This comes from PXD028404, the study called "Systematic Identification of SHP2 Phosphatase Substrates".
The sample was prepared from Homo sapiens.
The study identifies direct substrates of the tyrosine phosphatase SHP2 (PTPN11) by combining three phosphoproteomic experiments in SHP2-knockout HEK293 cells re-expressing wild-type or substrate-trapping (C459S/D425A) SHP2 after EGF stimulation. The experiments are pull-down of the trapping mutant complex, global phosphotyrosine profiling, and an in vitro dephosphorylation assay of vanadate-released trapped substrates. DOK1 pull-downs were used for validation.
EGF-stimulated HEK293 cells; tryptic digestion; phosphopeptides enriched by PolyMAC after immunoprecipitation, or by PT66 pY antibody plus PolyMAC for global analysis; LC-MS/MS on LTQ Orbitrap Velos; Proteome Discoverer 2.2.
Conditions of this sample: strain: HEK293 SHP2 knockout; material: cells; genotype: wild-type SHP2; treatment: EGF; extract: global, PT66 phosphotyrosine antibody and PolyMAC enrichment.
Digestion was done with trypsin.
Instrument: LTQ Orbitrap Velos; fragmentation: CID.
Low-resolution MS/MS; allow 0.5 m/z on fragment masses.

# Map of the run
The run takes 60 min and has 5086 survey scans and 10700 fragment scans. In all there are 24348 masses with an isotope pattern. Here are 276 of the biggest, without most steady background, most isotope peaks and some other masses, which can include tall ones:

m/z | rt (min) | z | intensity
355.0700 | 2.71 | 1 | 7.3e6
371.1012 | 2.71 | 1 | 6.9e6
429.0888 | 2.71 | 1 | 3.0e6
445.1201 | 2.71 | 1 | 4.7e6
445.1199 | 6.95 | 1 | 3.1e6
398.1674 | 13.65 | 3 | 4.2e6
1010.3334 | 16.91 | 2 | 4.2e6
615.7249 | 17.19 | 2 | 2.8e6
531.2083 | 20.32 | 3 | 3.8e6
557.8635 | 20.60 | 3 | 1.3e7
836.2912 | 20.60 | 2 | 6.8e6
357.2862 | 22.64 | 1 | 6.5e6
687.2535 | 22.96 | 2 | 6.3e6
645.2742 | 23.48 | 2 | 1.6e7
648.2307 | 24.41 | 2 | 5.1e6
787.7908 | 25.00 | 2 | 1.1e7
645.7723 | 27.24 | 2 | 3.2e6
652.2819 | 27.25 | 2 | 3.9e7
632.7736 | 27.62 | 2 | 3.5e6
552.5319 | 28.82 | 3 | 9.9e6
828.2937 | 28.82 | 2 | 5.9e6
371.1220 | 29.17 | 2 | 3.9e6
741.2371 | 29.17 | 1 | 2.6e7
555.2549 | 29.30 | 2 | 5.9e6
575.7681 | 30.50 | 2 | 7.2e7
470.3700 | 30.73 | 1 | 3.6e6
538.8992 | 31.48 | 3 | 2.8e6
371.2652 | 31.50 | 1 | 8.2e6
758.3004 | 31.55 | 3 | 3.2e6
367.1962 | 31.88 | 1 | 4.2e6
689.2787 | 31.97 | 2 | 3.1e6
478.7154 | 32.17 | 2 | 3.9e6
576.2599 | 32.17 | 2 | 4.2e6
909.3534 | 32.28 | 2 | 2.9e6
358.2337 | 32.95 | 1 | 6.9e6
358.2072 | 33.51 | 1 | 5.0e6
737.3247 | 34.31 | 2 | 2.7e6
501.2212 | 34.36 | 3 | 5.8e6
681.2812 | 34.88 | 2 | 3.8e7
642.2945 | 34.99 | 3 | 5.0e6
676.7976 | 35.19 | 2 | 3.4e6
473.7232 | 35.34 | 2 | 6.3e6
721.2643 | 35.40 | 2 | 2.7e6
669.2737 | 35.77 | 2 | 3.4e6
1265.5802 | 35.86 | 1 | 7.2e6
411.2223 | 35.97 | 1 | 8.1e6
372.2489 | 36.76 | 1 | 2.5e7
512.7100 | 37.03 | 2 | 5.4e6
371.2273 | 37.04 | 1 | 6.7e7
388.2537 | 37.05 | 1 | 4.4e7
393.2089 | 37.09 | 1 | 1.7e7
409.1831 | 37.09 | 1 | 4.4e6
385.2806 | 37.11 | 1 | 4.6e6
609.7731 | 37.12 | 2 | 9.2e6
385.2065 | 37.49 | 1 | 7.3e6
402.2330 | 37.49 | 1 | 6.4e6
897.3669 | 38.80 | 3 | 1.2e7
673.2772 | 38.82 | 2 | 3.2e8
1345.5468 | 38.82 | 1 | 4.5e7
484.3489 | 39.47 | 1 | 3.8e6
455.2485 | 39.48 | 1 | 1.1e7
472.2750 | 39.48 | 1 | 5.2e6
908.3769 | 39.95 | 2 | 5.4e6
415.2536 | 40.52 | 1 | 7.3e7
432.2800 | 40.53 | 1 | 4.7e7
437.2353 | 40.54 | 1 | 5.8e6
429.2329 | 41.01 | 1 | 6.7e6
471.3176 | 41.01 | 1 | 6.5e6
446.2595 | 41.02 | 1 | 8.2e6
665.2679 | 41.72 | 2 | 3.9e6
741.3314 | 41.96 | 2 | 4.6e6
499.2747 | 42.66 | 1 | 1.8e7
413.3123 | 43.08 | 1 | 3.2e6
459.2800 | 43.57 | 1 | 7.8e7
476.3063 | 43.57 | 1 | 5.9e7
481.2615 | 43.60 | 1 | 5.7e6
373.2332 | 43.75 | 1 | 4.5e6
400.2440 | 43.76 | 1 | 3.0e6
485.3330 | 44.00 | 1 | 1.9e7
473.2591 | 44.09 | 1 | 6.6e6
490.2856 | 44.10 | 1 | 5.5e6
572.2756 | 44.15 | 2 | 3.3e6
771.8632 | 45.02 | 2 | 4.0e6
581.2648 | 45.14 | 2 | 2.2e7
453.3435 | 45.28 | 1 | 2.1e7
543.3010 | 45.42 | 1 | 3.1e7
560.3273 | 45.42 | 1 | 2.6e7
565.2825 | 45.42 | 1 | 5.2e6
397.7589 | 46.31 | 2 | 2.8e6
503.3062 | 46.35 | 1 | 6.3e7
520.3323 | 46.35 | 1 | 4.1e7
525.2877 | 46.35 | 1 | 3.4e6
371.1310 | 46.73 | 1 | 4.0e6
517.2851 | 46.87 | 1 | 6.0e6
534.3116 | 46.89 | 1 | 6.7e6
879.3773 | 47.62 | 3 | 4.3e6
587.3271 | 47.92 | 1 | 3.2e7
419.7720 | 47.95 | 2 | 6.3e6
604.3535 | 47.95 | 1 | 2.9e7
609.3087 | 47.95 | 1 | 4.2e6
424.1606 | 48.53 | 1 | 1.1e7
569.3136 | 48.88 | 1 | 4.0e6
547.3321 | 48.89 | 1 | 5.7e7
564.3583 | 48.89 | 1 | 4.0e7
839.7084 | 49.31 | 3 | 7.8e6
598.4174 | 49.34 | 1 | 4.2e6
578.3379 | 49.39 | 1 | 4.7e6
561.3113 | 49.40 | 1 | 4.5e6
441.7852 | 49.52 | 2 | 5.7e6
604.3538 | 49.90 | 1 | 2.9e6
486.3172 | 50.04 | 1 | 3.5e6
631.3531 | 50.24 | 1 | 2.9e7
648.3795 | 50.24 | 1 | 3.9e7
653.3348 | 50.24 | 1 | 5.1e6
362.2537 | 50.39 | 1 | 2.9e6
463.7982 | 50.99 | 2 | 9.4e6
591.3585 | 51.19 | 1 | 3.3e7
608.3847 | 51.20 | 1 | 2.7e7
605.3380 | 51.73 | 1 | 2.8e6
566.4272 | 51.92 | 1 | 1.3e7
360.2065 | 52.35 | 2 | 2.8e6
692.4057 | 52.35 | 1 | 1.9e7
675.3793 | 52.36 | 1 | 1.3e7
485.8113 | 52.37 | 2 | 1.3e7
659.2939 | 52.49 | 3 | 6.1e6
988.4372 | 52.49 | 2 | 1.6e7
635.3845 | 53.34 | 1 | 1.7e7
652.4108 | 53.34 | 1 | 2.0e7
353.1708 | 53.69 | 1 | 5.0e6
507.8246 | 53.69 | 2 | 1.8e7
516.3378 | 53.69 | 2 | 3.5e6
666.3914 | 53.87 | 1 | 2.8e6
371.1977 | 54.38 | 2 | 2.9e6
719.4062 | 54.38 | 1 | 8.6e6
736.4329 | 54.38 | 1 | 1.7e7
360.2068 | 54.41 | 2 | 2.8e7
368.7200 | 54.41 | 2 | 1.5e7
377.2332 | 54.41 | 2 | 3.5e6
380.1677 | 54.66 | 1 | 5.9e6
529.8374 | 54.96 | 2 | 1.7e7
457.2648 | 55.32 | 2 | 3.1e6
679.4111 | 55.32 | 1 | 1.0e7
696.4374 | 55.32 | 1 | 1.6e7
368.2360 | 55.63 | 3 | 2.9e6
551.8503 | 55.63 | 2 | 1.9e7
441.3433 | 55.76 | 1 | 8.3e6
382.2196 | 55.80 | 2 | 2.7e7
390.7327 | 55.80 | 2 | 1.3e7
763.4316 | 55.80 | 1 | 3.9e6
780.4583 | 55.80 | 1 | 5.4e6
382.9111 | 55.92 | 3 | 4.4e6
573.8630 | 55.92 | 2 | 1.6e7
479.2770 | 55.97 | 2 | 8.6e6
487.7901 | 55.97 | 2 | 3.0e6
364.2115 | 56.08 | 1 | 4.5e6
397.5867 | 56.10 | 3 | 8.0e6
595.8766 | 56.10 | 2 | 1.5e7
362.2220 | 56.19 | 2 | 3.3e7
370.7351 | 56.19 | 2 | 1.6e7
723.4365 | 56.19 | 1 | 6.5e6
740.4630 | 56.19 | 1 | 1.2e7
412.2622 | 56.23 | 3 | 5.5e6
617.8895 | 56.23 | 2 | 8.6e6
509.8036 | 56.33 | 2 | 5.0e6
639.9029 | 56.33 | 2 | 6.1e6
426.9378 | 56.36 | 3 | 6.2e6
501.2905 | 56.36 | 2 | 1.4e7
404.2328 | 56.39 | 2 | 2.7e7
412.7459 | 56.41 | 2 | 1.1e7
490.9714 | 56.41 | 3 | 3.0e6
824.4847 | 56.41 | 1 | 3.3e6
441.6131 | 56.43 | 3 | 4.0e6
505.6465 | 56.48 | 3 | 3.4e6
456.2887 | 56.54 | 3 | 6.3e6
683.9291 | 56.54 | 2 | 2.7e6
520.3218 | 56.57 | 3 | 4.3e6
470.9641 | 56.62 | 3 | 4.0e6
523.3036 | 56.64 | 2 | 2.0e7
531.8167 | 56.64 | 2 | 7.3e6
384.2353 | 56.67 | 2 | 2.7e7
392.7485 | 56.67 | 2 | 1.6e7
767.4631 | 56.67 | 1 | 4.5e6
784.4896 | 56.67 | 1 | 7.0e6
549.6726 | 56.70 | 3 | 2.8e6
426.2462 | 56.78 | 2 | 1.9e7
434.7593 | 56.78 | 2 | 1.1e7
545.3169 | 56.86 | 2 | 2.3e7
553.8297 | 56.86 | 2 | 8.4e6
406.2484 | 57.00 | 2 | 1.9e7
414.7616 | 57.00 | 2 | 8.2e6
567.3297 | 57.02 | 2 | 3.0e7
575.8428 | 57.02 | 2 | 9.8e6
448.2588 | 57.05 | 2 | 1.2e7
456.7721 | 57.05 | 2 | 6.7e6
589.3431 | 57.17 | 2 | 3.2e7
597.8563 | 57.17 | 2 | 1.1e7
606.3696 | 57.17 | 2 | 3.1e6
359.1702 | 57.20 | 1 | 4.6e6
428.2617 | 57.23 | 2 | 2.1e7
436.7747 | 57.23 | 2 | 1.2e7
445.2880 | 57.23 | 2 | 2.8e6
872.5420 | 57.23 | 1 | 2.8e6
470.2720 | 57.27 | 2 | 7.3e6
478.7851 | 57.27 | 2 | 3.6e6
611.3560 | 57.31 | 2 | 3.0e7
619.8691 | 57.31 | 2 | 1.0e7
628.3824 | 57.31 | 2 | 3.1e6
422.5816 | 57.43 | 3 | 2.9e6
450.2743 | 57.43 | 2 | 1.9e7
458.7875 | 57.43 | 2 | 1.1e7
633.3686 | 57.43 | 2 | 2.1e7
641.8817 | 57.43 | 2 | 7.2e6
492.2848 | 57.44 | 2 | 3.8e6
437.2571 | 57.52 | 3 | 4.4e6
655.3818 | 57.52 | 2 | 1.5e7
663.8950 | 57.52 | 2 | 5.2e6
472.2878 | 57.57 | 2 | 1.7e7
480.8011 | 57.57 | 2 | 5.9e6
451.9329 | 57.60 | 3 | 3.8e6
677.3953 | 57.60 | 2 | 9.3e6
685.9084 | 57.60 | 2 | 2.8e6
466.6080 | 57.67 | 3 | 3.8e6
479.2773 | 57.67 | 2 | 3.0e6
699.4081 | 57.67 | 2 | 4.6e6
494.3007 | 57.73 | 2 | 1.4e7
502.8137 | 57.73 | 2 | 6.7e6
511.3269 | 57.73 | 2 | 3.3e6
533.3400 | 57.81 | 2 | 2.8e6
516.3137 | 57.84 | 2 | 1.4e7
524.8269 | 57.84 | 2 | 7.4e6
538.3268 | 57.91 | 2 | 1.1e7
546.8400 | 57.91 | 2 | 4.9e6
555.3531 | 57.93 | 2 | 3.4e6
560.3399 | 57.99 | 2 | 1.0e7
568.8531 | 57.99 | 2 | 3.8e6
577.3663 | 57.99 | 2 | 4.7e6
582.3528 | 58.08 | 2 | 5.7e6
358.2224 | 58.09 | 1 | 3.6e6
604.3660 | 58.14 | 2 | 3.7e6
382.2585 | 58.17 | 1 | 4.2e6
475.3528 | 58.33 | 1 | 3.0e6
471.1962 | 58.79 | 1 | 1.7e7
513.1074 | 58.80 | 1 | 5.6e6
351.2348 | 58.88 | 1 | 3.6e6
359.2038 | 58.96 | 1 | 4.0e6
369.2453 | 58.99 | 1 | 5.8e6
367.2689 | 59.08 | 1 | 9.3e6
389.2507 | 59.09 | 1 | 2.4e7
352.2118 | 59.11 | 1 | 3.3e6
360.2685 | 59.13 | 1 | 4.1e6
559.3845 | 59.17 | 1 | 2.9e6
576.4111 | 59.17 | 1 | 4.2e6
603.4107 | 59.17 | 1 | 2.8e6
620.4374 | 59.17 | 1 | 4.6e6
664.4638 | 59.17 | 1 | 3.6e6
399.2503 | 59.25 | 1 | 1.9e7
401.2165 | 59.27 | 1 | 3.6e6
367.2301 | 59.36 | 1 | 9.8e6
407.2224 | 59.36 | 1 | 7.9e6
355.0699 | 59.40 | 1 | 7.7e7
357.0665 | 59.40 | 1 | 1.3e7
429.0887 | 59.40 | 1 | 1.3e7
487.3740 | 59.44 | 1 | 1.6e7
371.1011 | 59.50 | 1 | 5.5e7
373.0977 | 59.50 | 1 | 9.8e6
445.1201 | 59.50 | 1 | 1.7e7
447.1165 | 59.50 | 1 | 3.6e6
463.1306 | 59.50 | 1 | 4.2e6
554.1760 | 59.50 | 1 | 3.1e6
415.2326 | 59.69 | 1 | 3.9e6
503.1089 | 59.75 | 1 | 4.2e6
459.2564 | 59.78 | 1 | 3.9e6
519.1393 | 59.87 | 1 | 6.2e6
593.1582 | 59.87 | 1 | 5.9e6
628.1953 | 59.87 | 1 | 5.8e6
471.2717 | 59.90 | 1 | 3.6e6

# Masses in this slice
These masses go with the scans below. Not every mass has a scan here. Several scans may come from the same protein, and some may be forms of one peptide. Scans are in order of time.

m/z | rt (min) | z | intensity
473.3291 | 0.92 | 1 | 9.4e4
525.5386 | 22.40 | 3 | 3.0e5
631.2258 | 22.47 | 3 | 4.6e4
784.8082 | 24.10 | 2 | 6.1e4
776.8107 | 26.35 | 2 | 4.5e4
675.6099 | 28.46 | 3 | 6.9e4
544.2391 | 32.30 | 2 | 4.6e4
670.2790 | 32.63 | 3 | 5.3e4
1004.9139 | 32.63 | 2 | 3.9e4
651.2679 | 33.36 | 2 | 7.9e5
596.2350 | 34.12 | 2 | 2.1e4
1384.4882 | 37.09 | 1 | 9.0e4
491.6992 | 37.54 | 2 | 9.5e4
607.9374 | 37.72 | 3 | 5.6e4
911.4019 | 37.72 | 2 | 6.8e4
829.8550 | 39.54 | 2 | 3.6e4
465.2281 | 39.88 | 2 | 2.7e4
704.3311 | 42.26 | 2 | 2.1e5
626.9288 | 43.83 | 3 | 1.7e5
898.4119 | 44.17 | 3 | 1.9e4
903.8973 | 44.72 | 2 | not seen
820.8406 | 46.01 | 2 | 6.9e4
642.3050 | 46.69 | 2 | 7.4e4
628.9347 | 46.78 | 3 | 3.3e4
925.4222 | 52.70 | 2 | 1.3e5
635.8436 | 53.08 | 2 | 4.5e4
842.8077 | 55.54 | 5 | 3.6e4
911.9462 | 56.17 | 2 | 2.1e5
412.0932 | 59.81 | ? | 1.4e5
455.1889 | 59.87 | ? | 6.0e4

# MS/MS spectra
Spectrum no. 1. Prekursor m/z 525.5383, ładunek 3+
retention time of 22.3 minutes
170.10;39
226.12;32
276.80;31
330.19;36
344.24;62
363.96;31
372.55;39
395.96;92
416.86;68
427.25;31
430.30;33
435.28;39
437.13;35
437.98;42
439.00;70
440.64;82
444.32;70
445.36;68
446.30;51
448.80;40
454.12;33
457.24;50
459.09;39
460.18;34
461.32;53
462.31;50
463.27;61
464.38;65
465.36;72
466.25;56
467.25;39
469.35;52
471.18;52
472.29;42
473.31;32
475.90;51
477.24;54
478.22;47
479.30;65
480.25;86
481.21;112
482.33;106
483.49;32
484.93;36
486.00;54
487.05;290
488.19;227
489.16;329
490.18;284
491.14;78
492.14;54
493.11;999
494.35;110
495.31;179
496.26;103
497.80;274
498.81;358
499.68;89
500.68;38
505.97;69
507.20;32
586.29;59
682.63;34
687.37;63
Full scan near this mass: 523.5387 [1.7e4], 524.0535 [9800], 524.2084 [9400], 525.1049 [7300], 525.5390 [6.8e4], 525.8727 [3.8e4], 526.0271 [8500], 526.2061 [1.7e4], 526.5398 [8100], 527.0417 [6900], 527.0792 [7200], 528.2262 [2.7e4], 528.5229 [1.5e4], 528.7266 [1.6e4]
Best hit: GHYEVTGSDDET[+79.9663]GK - low; or GHYEVTGS[+79.9663]DDETGK - very low
Too few site-determining ions to place the modification firmly.
Fragment ions for the first candidate: 330.19 = a3+; 395.96 = y8-H3PO4++; 487.05 = b4+; 493.11 = precursor-H3PO4+++; 495.31 = y9++; 586.29 = b5+; 687.37 = b6+

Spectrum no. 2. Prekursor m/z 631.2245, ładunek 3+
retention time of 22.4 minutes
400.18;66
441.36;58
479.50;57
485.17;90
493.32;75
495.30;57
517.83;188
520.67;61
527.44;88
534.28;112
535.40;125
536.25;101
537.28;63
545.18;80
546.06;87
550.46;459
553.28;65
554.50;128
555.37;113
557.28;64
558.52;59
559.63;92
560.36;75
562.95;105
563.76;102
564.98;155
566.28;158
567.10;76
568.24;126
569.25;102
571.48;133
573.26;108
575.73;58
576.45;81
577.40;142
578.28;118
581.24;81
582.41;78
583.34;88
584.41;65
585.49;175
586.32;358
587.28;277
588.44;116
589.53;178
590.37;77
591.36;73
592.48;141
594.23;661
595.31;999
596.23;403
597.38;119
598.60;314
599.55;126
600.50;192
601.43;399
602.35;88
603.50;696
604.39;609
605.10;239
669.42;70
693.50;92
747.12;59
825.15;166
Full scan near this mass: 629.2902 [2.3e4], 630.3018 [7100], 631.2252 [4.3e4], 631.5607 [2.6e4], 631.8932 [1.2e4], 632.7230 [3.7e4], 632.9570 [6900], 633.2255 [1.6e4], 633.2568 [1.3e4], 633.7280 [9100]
Best hit: RENPPVEDS[+79.9663]S[+79.9663]DEDDK - high
Fragment ions: 400.18 = b3+; 594.23 = b5+; 598.60 = precursor-H3PO4+++

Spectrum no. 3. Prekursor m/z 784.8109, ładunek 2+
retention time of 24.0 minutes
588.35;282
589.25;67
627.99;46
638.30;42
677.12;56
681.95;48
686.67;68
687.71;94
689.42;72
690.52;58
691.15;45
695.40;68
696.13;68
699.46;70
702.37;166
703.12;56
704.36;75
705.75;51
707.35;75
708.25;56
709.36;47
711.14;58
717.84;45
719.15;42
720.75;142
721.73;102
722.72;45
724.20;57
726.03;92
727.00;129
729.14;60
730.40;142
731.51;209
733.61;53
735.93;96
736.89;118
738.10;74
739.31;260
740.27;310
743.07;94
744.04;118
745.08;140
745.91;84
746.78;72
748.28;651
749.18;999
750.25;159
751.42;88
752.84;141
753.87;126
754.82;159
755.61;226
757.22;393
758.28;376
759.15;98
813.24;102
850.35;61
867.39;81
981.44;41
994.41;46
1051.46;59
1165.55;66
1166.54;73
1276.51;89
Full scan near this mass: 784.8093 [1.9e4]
Best hit: M[+15.9949]QQNGYENPTY[+79.9663]K - moderate; or M[+15.9949]QQNGYENPT[+79.9663]YK - very low
Too few site-determining ions to place the modification firmly.
Fragment ions for the first candidate: 588.35 = y4+; 589.25 = y4+ M+1; 702.37 = y5+; 813.24 = y6-H2O+; 850.35 = b7-NH3+; 867.39 = b7+; 981.44 = b8+; 994.41 = y7+; 1051.46 = y8+; 1165.55 = y9+; 1276.51 = y10-NH3+

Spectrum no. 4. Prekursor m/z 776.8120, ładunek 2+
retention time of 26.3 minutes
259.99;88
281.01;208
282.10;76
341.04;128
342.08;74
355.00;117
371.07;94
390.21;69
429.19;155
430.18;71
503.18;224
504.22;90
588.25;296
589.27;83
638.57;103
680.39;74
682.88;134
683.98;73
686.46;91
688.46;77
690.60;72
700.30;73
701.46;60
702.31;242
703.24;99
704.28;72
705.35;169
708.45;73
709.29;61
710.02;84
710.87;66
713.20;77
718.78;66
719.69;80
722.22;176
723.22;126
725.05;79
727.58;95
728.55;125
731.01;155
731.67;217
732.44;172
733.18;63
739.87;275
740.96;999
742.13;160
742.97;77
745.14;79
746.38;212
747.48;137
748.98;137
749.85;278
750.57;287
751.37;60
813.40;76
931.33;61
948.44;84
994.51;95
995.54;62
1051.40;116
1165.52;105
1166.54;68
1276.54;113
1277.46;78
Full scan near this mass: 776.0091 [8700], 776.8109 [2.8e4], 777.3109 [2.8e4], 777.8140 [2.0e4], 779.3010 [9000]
Best hit: MQQNGYENPTY[+79.9663]K - high
Fragment ions: 259.99 = b2+; 371.07 = b3-NH3+; 390.21 = y2+; 588.25 = y4+; 589.27 = y4+ M+1; 702.31 = y5+; 703.24 = y5+ M+1; 705.35 = b6-NH3+; 722.22 = b6+; 813.40 = y6-H2O+; 948.44 = b8-NH3+; 994.51 = y7+; 995.54 = y7+ M+1; 1051.40 = y8+; 1165.52 = y9+; 1166.54 = y9+ M+1; 1276.54 = y10-NH3+; 1277.46 = y10-NH3+ M+1

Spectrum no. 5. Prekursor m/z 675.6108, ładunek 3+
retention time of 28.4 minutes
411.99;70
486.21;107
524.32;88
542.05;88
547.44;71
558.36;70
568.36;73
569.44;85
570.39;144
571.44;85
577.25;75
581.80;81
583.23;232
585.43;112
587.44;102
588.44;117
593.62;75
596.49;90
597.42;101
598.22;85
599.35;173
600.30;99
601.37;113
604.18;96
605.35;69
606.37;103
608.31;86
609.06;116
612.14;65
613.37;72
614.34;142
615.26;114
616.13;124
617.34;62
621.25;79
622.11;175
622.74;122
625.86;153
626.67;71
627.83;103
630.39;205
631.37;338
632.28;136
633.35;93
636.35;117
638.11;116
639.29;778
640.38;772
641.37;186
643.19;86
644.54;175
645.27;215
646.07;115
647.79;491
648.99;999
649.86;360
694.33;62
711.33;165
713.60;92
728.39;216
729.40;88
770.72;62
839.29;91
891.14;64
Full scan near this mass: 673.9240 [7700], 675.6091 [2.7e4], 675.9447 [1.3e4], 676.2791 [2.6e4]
Best hit: INEELESQY[+79.9663]QQSM[+15.9949]DSK - moderate; or INEELES[+79.9663]QYQQSM[+15.9949]DSK - very low
Too few site-determining ions to place the modification firmly.
Fragment ions for the first candidate: 486.21 = b4+; 542.05 = y8++; 583.23 = y5+; 599.35 = b5+; 648.99 = b10-H2O++ or y10++; 694.33 = y6-NH3+; 711.33 = y6+; 728.39 = b6+; 729.40 = b6+ M+1; 839.29 = y7+

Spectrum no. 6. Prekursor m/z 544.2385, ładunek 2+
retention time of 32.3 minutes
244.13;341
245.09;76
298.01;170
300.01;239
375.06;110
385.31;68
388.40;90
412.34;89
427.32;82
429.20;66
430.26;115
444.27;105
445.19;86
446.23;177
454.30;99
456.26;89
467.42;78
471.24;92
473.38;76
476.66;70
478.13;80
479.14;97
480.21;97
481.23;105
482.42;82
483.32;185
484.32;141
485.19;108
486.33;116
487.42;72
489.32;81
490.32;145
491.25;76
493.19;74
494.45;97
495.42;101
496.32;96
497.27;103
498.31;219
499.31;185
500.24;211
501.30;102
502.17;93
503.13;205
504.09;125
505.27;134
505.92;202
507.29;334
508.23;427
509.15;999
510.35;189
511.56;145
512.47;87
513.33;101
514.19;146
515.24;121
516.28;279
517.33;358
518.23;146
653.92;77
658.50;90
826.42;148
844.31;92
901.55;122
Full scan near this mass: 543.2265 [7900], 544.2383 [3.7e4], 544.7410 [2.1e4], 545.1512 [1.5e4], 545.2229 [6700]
Best hit: GEY[+79.9663]DVTVPK - high
Fragment ions: 244.13 = y2+; 430.26 = b3+; 444.27 = y4+; 658.50 = y6+; 844.31 = b7+; 901.55 = y7+

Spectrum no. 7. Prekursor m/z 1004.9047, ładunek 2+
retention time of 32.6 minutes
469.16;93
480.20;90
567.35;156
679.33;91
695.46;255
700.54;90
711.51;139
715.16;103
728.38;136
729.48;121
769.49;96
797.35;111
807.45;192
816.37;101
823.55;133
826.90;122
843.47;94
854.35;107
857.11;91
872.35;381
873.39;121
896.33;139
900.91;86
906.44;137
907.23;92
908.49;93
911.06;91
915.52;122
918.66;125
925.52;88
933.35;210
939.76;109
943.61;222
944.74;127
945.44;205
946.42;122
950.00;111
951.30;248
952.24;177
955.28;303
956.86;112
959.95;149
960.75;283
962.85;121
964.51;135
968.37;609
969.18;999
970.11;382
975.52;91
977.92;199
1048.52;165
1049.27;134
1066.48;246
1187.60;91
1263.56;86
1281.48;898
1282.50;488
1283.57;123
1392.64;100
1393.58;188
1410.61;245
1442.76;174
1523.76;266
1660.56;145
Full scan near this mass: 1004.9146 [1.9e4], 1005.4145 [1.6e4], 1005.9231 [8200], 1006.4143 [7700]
Best hit: INEELESQY[+79.9663]QQSMDSK - high
Fragment ions: 469.16 = b4-NH3+; 480.20 = y4+; 567.35 = y5+; 695.46 = y6+; 700.54 = a6+; 711.51 = b6-NH3+; 728.38 = b6+; 797.35 = b7-H2O+; 823.55 = y7+; 826.90 = y13++; 925.52 = b8-H2O+; 943.61 = b8+; 944.74 = b8+ M+1; 1048.52 = y8-H2O+; 1066.48 = y8+; 1263.56 = y10-H2O+; 1281.48 = y10+; 1282.50 = y10+ M+1; 1392.64 = y11-H2O+; 1393.58 = y11-NH3+; 1410.61 = y11+; 1442.76 = b11+; 1523.76 = y12+; 1660.56 = b13+

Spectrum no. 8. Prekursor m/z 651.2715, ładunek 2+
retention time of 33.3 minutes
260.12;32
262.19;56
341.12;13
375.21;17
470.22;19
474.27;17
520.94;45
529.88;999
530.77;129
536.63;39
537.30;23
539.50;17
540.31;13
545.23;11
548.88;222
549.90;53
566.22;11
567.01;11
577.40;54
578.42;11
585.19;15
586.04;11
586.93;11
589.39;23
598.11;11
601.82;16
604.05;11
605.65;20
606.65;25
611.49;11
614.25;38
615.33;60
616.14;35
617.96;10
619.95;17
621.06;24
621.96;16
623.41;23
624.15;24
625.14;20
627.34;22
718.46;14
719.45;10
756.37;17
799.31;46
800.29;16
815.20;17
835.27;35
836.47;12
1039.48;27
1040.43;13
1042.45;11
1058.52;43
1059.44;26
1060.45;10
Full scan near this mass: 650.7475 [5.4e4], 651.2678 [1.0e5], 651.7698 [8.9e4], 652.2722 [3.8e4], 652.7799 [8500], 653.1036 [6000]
Best hit: ENPY[+79.9663]EDVDLK - very high
Fragment ions: 260.12 = y2+; 529.88 = y8++; 589.39 = y5+; 1058.52 = y8+; 1059.44 = y8+ M+1

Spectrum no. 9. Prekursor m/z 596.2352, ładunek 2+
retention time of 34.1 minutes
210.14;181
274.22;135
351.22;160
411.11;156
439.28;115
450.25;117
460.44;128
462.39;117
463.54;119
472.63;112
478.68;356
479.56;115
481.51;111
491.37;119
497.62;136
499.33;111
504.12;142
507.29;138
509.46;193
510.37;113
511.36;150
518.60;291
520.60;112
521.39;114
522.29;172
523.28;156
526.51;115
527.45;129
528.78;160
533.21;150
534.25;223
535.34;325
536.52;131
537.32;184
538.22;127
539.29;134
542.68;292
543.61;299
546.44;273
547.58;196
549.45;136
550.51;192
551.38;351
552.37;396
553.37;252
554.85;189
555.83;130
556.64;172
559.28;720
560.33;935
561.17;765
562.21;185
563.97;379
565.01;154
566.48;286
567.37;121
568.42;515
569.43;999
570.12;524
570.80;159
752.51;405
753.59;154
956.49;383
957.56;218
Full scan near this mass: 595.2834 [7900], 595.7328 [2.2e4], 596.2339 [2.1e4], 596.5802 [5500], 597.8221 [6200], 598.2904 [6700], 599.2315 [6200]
Best hit: FSGFY[+79.9663]SM[+15.9949]QK at M+1 - moderate
Fragment ions: 274.22 = b3-H2O+; 439.28 = b4+; 478.68 = y7++; 509.46 = y4+; 752.51 = y5+; 753.59 = y5+ M+1; 956.49 = y7+; 957.56 = y7+ M+1

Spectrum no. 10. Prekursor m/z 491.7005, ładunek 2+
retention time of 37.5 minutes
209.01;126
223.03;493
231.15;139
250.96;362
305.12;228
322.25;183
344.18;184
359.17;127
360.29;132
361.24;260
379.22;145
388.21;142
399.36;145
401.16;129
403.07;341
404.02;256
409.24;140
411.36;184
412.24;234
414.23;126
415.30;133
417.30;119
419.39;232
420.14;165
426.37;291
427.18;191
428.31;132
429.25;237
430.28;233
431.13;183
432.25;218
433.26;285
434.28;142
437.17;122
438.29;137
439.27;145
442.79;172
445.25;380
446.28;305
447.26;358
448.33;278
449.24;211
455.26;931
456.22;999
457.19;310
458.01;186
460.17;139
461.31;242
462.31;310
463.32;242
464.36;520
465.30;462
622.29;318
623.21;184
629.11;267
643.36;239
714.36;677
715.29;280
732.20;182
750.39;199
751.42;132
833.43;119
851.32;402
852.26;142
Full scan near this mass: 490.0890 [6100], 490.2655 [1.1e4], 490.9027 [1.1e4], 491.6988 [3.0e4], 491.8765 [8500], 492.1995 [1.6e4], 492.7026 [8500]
Best hit: SYAGY[+79.9663]QTL - very high
Fragment ions: 223.03 = a2+; 250.96 = b2+; 322.25 = b3+; 344.18 = y3-NH3+; 361.24 = y3+; 379.22 = b4+; 622.29 = b5+; 732.20 = y6+ or b6-H2O+; 750.39 = b6+; 851.32 = b7+; 852.26 = b7+ M+1

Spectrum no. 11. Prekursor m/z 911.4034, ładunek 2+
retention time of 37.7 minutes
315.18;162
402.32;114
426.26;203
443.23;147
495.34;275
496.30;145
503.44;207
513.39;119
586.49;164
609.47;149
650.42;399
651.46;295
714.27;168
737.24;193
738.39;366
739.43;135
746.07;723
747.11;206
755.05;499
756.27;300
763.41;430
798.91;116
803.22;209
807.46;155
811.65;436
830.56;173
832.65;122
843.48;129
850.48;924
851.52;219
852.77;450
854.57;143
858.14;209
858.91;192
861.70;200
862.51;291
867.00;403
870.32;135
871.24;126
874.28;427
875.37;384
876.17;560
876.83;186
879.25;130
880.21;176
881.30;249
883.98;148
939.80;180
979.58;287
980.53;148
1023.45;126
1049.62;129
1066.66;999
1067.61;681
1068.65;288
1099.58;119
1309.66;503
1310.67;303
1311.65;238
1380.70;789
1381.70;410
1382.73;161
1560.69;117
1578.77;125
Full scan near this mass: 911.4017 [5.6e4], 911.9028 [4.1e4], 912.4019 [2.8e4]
Best hit: EAIQAY[+79.9663]SESLM[+15.9949]TSAPK - very high
Fragment ions: 315.18 = y3+; 402.32 = y4+; 495.34 = b5-H2O+; 503.44 = y5+; 513.39 = b5+; 650.42 = y6+; 738.39 = b6-H2O+; 755.05 = y13++; 763.41 = y7+; 811.65 = y14++; 843.48 = b7+; 850.48 = y8+; 851.52 = y8+ M+1; 979.58 = y9+; 980.53 = y9+ M+1; 1049.62 = y10-NH3+; 1066.66 = y10+; 1067.61 = y10+ M+1; 1309.66 = y11+; 1310.67 = y11+ M+1; 1380.70 = y12+; 1381.70 = y12+ M+1; 1560.69 = b14-H2O+; 1578.77 = b14+

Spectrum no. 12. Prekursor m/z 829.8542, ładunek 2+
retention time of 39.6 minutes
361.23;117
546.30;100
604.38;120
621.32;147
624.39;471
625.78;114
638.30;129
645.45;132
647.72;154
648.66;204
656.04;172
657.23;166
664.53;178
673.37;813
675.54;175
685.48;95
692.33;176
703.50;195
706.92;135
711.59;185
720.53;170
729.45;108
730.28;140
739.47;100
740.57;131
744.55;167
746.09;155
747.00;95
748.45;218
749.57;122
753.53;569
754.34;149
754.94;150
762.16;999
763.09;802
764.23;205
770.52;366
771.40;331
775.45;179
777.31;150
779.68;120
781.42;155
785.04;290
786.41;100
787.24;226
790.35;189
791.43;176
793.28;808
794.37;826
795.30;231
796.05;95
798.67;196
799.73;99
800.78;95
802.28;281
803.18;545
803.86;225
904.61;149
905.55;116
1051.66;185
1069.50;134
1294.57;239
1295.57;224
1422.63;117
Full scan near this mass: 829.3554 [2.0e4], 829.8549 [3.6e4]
Best hit: QNHLQADNFY[+79.9663]QTV at M+1 - very low; or QNHLQADN[+0.9840]FY[+79.9663]QTV - very low
The 1 Da shift has two readings: isotope or deamidation.
Fragment ions for the first candidate: 604.38 = b5-NH3+; 621.32 = b5+; 692.33 = b6+; 790.35 = b7-NH3+; 1294.57 = b10-NH3+; 1295.57 = b10-NH3+ M+1; 1422.63 = b11-NH3+

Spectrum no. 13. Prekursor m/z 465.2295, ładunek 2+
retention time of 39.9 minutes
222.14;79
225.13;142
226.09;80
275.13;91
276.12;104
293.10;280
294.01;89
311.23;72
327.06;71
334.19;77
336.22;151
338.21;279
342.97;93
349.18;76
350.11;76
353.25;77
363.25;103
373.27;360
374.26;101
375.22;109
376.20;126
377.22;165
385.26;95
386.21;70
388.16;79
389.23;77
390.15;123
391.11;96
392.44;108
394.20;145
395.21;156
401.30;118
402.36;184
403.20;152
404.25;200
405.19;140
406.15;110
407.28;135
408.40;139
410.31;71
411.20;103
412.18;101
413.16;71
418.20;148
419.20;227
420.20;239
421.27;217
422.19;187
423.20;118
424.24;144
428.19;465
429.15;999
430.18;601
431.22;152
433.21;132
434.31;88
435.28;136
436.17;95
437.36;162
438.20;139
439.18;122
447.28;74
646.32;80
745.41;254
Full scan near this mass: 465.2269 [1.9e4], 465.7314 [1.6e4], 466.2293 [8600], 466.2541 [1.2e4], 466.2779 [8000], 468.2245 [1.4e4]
Best hit: not identified

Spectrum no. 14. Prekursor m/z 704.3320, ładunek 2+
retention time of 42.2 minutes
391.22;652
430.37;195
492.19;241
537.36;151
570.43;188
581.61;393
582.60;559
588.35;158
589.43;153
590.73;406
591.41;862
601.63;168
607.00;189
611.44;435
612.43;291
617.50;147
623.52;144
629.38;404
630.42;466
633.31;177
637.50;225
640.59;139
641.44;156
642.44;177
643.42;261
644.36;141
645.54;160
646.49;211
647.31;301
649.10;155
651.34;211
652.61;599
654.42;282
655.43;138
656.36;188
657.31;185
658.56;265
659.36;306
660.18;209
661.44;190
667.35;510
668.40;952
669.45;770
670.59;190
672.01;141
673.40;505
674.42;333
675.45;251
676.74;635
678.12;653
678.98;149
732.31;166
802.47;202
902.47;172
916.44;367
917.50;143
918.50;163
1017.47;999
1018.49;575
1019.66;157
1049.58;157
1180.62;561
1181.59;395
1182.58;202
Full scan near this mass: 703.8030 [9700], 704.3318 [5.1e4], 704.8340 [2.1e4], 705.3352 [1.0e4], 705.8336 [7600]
Best hit: NLYTNEY[+79.9663]VAIK - very high
Fragment ions: 391.22 = b3+; 430.37 = y4+; 492.19 = b4+; 588.35 = b5-H2O+; 590.73 = y9++; 647.31 = y10++; 656.36 = y5-NH3+; 673.40 = y5+; 802.47 = y6+; 916.44 = y7+; 917.50 = y7+ M+1; 1017.47 = y8+; 1018.49 = y8+ M+1; 1180.62 = y9+; 1181.59 = y9+ M+1

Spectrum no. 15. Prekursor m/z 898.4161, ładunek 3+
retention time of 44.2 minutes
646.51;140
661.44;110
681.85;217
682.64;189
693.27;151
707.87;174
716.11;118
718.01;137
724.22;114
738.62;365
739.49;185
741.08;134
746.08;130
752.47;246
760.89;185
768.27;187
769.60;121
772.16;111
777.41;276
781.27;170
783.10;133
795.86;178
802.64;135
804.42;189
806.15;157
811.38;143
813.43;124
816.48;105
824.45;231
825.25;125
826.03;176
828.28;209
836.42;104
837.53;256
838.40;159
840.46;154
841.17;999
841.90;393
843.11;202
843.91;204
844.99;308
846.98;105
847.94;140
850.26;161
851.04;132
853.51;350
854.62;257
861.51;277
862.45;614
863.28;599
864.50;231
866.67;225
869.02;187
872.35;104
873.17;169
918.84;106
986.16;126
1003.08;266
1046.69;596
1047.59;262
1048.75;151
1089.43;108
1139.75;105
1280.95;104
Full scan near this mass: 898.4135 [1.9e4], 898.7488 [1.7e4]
Best hit: no peptide assigned

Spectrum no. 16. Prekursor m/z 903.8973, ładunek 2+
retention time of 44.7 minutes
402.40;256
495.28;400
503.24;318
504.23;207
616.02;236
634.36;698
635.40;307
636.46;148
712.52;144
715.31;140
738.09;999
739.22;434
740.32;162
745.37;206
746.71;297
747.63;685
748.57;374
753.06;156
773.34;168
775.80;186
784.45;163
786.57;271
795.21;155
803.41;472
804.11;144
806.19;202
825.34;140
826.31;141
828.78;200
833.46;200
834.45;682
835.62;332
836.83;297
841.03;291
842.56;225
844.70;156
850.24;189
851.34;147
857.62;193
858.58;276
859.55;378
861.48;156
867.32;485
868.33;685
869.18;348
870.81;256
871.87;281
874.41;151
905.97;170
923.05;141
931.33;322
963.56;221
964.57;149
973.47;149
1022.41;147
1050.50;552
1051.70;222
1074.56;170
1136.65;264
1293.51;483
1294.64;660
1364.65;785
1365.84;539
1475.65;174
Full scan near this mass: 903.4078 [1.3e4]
Best hit: EAIQAY[+79.9663]SESLMTSAPK at M+1 - high
Fragment ions: 495.28 = b5-H2O+; 503.24 = y5+; 634.36 = y6+; 635.40 = y6+ M+1; 803.41 = y14++; 825.34 = b7-H2O+; 826.31 = b7-NH3+; 834.45 = y8+; 835.62 = y8+ M+1; 963.56 = y9+; 964.57 = y9+ M+1; 1050.50 = y10+; 1293.51 = y11+; 1364.65 = y12+; 1365.84 = y12+ M+1; 1475.65 = y13-NH3+

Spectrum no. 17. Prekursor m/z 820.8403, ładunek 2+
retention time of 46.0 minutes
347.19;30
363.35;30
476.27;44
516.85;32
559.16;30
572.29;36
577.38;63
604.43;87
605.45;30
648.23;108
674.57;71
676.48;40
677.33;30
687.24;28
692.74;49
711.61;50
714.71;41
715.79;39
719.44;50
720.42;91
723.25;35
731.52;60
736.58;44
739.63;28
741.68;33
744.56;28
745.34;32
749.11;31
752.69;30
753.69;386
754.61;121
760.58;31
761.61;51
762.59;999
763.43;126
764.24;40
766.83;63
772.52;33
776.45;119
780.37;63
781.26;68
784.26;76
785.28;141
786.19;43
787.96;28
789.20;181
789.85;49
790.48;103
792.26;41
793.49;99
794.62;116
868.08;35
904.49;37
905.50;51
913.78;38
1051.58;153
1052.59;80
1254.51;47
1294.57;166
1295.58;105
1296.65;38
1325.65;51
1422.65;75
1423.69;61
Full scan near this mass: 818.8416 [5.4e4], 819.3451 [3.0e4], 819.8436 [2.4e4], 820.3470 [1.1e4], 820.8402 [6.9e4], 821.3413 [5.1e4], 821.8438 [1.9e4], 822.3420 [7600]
Best hit: [-17.0265]-QNHLQADNFY[+79.9663]QTV - very high
Fragment ions: 347.19 = y3+; 363.35 = b3+; 476.27 = b4+; 572.29 = y4-H2O+; 604.43 = b5+; 605.45 = b5+ M+1; 719.44 = y5-H2O+; 720.42 = y5-NH3+; 753.69 = b12-H2O++; 762.59 = b12++; 772.52 = b7-H2O+; 790.48 = b7+; 904.49 = b8+; 1051.58 = b9+; 1052.59 = b9+ M+1; 1294.57 = b10+; 1295.58 = b10+ M+1; 1422.65 = b11+; 1423.69 = b11+ M+1

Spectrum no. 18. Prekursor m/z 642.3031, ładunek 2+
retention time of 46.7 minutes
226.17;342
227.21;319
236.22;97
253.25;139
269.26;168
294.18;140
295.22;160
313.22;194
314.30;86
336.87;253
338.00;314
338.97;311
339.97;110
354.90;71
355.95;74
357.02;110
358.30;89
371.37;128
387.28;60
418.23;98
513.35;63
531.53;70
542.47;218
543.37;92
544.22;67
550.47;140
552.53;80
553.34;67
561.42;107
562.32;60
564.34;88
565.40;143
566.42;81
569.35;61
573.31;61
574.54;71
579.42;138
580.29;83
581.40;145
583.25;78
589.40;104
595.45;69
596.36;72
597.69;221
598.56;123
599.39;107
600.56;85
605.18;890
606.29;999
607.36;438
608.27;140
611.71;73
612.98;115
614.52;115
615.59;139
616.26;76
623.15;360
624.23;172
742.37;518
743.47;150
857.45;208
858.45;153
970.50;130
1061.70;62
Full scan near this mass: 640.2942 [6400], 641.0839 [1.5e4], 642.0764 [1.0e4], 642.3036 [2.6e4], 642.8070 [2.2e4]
Best hit: ALELDPNLY[+79.9663]R - high
Fragment ions: 418.23 = y2+; 513.35 = y3-H2O+; 531.53 = y3+; 542.47 = b5+; 543.37 = b5+ M+1; 550.47 = y8++; 742.37 = y5+; 743.47 = y5+ M+1; 857.45 = y6+; 970.50 = y7+

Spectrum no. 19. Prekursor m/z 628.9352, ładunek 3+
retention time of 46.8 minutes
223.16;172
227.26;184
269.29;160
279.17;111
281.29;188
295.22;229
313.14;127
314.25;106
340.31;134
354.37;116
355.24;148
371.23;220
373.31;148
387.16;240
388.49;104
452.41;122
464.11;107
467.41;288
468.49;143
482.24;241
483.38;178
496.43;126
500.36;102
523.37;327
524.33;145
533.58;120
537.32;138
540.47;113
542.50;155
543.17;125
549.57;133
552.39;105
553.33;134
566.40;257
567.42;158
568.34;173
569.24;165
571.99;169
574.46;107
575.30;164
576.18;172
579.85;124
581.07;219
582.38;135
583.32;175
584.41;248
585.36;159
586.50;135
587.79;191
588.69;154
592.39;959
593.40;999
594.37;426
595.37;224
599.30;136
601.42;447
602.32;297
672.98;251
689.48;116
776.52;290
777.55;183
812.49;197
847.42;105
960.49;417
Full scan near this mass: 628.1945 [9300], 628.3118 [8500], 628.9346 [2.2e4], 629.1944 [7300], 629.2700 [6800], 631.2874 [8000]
Best hit: DY[+79.9663]EETELISTTANYR - moderate; or DYEET[+79.9663]ELISTTANYR - very low
Too few site-determining ions to place the modification firmly.
Fragment ions for the first candidate: 452.41 = y3+; 523.37 = y4+; 524.33 = y4+ M+1; 537.32 = b8++; 581.07 = b9++; 584.41 = y10++; 812.49 = y7+; 847.42 = b6+; 960.49 = b7+

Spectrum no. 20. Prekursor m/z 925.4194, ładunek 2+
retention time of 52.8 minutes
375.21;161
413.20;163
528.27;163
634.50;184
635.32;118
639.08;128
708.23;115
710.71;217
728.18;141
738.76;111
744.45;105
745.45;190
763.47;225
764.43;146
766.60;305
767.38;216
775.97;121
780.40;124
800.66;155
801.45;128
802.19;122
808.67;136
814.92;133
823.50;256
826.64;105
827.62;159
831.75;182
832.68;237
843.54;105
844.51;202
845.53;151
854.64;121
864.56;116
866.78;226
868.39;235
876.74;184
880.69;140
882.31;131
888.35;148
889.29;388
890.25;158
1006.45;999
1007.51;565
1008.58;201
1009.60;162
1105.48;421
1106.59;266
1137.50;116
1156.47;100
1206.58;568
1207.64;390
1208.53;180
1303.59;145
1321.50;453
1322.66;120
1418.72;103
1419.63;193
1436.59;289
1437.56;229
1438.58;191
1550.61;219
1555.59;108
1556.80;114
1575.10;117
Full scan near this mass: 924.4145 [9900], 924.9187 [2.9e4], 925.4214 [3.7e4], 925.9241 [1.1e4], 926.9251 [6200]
Best hit: VSLLDDTVY[+79.9663]EC[+58.0055]VVEK - high
Fragment ions: 375.21 = y3+; 528.27 = b5+; 744.45 = b7+; 764.43 = y6+; 775.97 = y12++; 832.68 = y13++; 843.54 = b8+; 1007.51 = y7+; 1008.58 = y7+ M+1; 1106.59 = y8+; 1207.64 = y9+; 1208.53 = y9+ M+1; 1322.66 = y10+; 1419.63 = y11-H2O+; 1550.61 = y12+; 1556.80 = b13-H2O+

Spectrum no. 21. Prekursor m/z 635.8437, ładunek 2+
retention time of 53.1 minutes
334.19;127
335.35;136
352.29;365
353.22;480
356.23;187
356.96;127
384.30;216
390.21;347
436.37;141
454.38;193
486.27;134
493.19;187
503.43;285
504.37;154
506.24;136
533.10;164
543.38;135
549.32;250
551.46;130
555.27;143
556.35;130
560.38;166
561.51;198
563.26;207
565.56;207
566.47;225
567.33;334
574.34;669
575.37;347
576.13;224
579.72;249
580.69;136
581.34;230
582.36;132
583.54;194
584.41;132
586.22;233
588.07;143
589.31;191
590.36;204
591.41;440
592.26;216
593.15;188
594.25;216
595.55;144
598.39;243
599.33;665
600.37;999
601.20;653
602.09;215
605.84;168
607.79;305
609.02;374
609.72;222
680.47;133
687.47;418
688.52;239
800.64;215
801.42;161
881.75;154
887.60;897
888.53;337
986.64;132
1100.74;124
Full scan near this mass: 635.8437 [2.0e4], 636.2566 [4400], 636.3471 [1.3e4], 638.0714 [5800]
Best hit: VANVSLLALY[+79.9663]K - very high
Fragment ions: 356.23 = a4+; 384.30 = b4+; 390.21 = y2+; 454.38 = b5-NH3+; 486.27 = y3-NH3+; 503.43 = y3+; 566.47 = b6-H2O+; 574.34 = y4+; 680.47 = b7-NH3+; 687.47 = y5+; 688.52 = y5+ M+1; 800.64 = y6+; 881.75 = b9+; 887.60 = y7+; 888.53 = y7+ M+1; 986.64 = y8+; 1100.74 = y9+

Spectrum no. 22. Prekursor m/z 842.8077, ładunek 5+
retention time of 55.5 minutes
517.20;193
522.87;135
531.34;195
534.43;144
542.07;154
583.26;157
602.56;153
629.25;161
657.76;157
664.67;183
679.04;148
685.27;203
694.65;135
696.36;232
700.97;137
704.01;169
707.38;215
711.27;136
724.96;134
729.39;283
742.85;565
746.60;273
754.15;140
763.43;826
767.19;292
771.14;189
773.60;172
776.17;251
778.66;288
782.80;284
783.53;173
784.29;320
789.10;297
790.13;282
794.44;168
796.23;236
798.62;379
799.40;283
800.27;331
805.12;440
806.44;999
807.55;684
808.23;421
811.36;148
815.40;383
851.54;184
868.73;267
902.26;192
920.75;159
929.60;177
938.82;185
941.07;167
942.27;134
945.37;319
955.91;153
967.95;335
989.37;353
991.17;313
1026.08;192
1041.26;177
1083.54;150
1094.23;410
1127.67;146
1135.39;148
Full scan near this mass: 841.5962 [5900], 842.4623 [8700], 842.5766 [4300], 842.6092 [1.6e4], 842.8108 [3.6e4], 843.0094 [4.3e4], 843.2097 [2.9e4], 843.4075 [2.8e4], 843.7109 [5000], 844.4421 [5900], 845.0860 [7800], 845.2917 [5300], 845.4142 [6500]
Best hit: none found

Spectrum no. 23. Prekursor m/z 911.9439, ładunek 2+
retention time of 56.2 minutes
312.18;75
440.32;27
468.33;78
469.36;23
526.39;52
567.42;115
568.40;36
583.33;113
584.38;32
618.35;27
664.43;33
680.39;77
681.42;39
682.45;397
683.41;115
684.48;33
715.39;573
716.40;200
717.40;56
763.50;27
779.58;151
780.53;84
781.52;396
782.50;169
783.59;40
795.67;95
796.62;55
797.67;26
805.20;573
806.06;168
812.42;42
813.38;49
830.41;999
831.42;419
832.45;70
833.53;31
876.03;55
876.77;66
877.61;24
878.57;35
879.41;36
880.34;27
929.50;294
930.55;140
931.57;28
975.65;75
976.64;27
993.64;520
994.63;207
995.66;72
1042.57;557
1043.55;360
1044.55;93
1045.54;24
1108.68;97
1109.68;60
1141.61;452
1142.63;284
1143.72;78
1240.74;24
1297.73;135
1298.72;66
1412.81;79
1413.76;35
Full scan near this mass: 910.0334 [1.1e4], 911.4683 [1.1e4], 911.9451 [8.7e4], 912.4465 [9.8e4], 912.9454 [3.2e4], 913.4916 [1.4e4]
Best hit: VDPVDGVVLVDPDY[+79.9663]LK - very high
Fragment ions: 312.18 = b3+; 526.39 = b5+; 583.33 = b6+; 584.38 = b6+ M+1; 618.35 = y4+; 664.43 = b7-H2O+; 682.45 = b7+; 683.41 = b7+ M+1; 715.39 = y5+; 716.40 = y5+ M+1; 763.50 = b8-H2O+; 781.52 = b8+; 782.50 = b8+ M+1; 805.20 = y14++; 812.42 = y6-H2O+; 813.38 = y6-NH3+; 830.41 = y6+; 831.42 = y6+ M+1; 929.50 = y7+; 930.55 = y7+ M+1; 975.65 = b10-H2O+; 993.64 = b10+; 994.63 = b10+ M+1; 1042.57 = y8+; 1043.55 = y8+ M+1; 1108.68 = b11+; 1109.68 = b11+ M+1; 1141.61 = y9+; 1142.63 = y9+ M+1; 1240.74 = y10+; 1297.73 = y11+; 1298.72 = y11+ M+1; 1412.81 = y12+; 1413.76 = y12+ M+1

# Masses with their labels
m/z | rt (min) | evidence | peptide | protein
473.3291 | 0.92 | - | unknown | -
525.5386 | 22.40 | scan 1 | GHYEVTGSDDET[+79.9663]GK (site uncertain) | AHNAK
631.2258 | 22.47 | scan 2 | RENPPVEDS[+79.9663]S[+79.9663]DEDDK | STT3B
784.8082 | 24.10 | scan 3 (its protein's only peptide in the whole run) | M[+15.9949]QQNGYENPTY[+79.9663]K (site uncertain) | APP (rests on one peptide)
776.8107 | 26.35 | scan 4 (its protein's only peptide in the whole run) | MQQNGYENPTY[+79.9663]K | APP (rests on one peptide)
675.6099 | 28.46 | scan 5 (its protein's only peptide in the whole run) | INEELESQY[+79.9663]QQSM[+15.9949]DSK (site uncertain) | SMAP (rests on one peptide)
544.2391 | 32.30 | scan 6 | GEY[+79.9663]DVTVPK | AHNAK
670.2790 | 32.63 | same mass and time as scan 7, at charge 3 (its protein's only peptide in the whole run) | INEELESQY[+79.9663]QQSMDSK | SMAP (rests on one peptide)
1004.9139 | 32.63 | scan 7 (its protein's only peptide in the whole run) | INEELESQY[+79.9663]QQSMDSK | SMAP (rests on one peptide)
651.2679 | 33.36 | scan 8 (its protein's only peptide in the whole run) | ENPY[+79.9663]EDVDLK | DENND2B (rests on one peptide)
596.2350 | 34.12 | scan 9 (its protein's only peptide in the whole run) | FSGFY[+79.9663]SM[+15.9949]QK at M+1 (uncertain) | CRIM1, if the peptide is right (rests on one peptide)
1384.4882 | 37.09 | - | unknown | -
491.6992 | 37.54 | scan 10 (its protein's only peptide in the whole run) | SYAGY[+79.9663]QTL | LAMP2 (rests on one peptide)
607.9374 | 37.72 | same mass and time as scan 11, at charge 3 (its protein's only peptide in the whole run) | EAIQAY[+79.9663]SESLM[+15.9949]TSAPK | SCARB1 (or a close relative) (rests on one peptide)
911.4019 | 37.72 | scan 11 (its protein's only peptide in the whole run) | EAIQAY[+79.9663]SESLM[+15.9949]TSAPK | SCARB1 (or a close relative) (rests on one peptide)
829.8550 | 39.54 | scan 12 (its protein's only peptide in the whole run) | QNHLQADNFY[+79.9663]QTV at M+1 (only a guess) | CRIM1, if the peptide is right (rests on one peptide)
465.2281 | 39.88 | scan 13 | unknown | -
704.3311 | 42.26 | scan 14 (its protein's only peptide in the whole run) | NLYTNEY[+79.9663]VAIK | CSNK1G1 (or a close relative) (rests on one peptide)
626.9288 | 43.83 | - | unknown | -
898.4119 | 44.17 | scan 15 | unknown | -
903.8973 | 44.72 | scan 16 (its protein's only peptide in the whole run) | EAIQAY[+79.9663]SESLMTSAPK at M+1 | SCARB1 (or a close relative) (rests on one peptide)
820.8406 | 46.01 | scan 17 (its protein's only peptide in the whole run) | [-17.0265]-QNHLQADNFY[+79.9663]QTV | CRIM1 (rests on one peptide)
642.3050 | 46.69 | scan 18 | ALELDPNLY[+79.9663]R | MYH10 (or a close relative)
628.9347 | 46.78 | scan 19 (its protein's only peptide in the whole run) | DY[+79.9663]EETELISTTANYR (site uncertain) | IK (rests on one peptide)
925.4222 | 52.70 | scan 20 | VSLLDDTVY[+79.9663]EC[+58.0055]VVEK | EPB41
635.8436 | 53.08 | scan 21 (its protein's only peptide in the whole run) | VANVSLLALY[+79.9663]K | RPS23 (rests on one peptide)
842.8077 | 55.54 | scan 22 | unknown | -
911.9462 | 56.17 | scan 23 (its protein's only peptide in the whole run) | VDPVDGVVLVDPDY[+79.9663]LK | ARRB2 (rests on one peptide)
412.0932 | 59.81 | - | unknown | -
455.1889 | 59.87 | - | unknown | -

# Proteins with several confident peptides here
- Scans 1 and 6: 2 peptides of Neuroblast differentiation-associated protein AHNAK (AHNAK, Q09666). These scans cover residues 713-721 and 5834-5847 of its 5890 residues.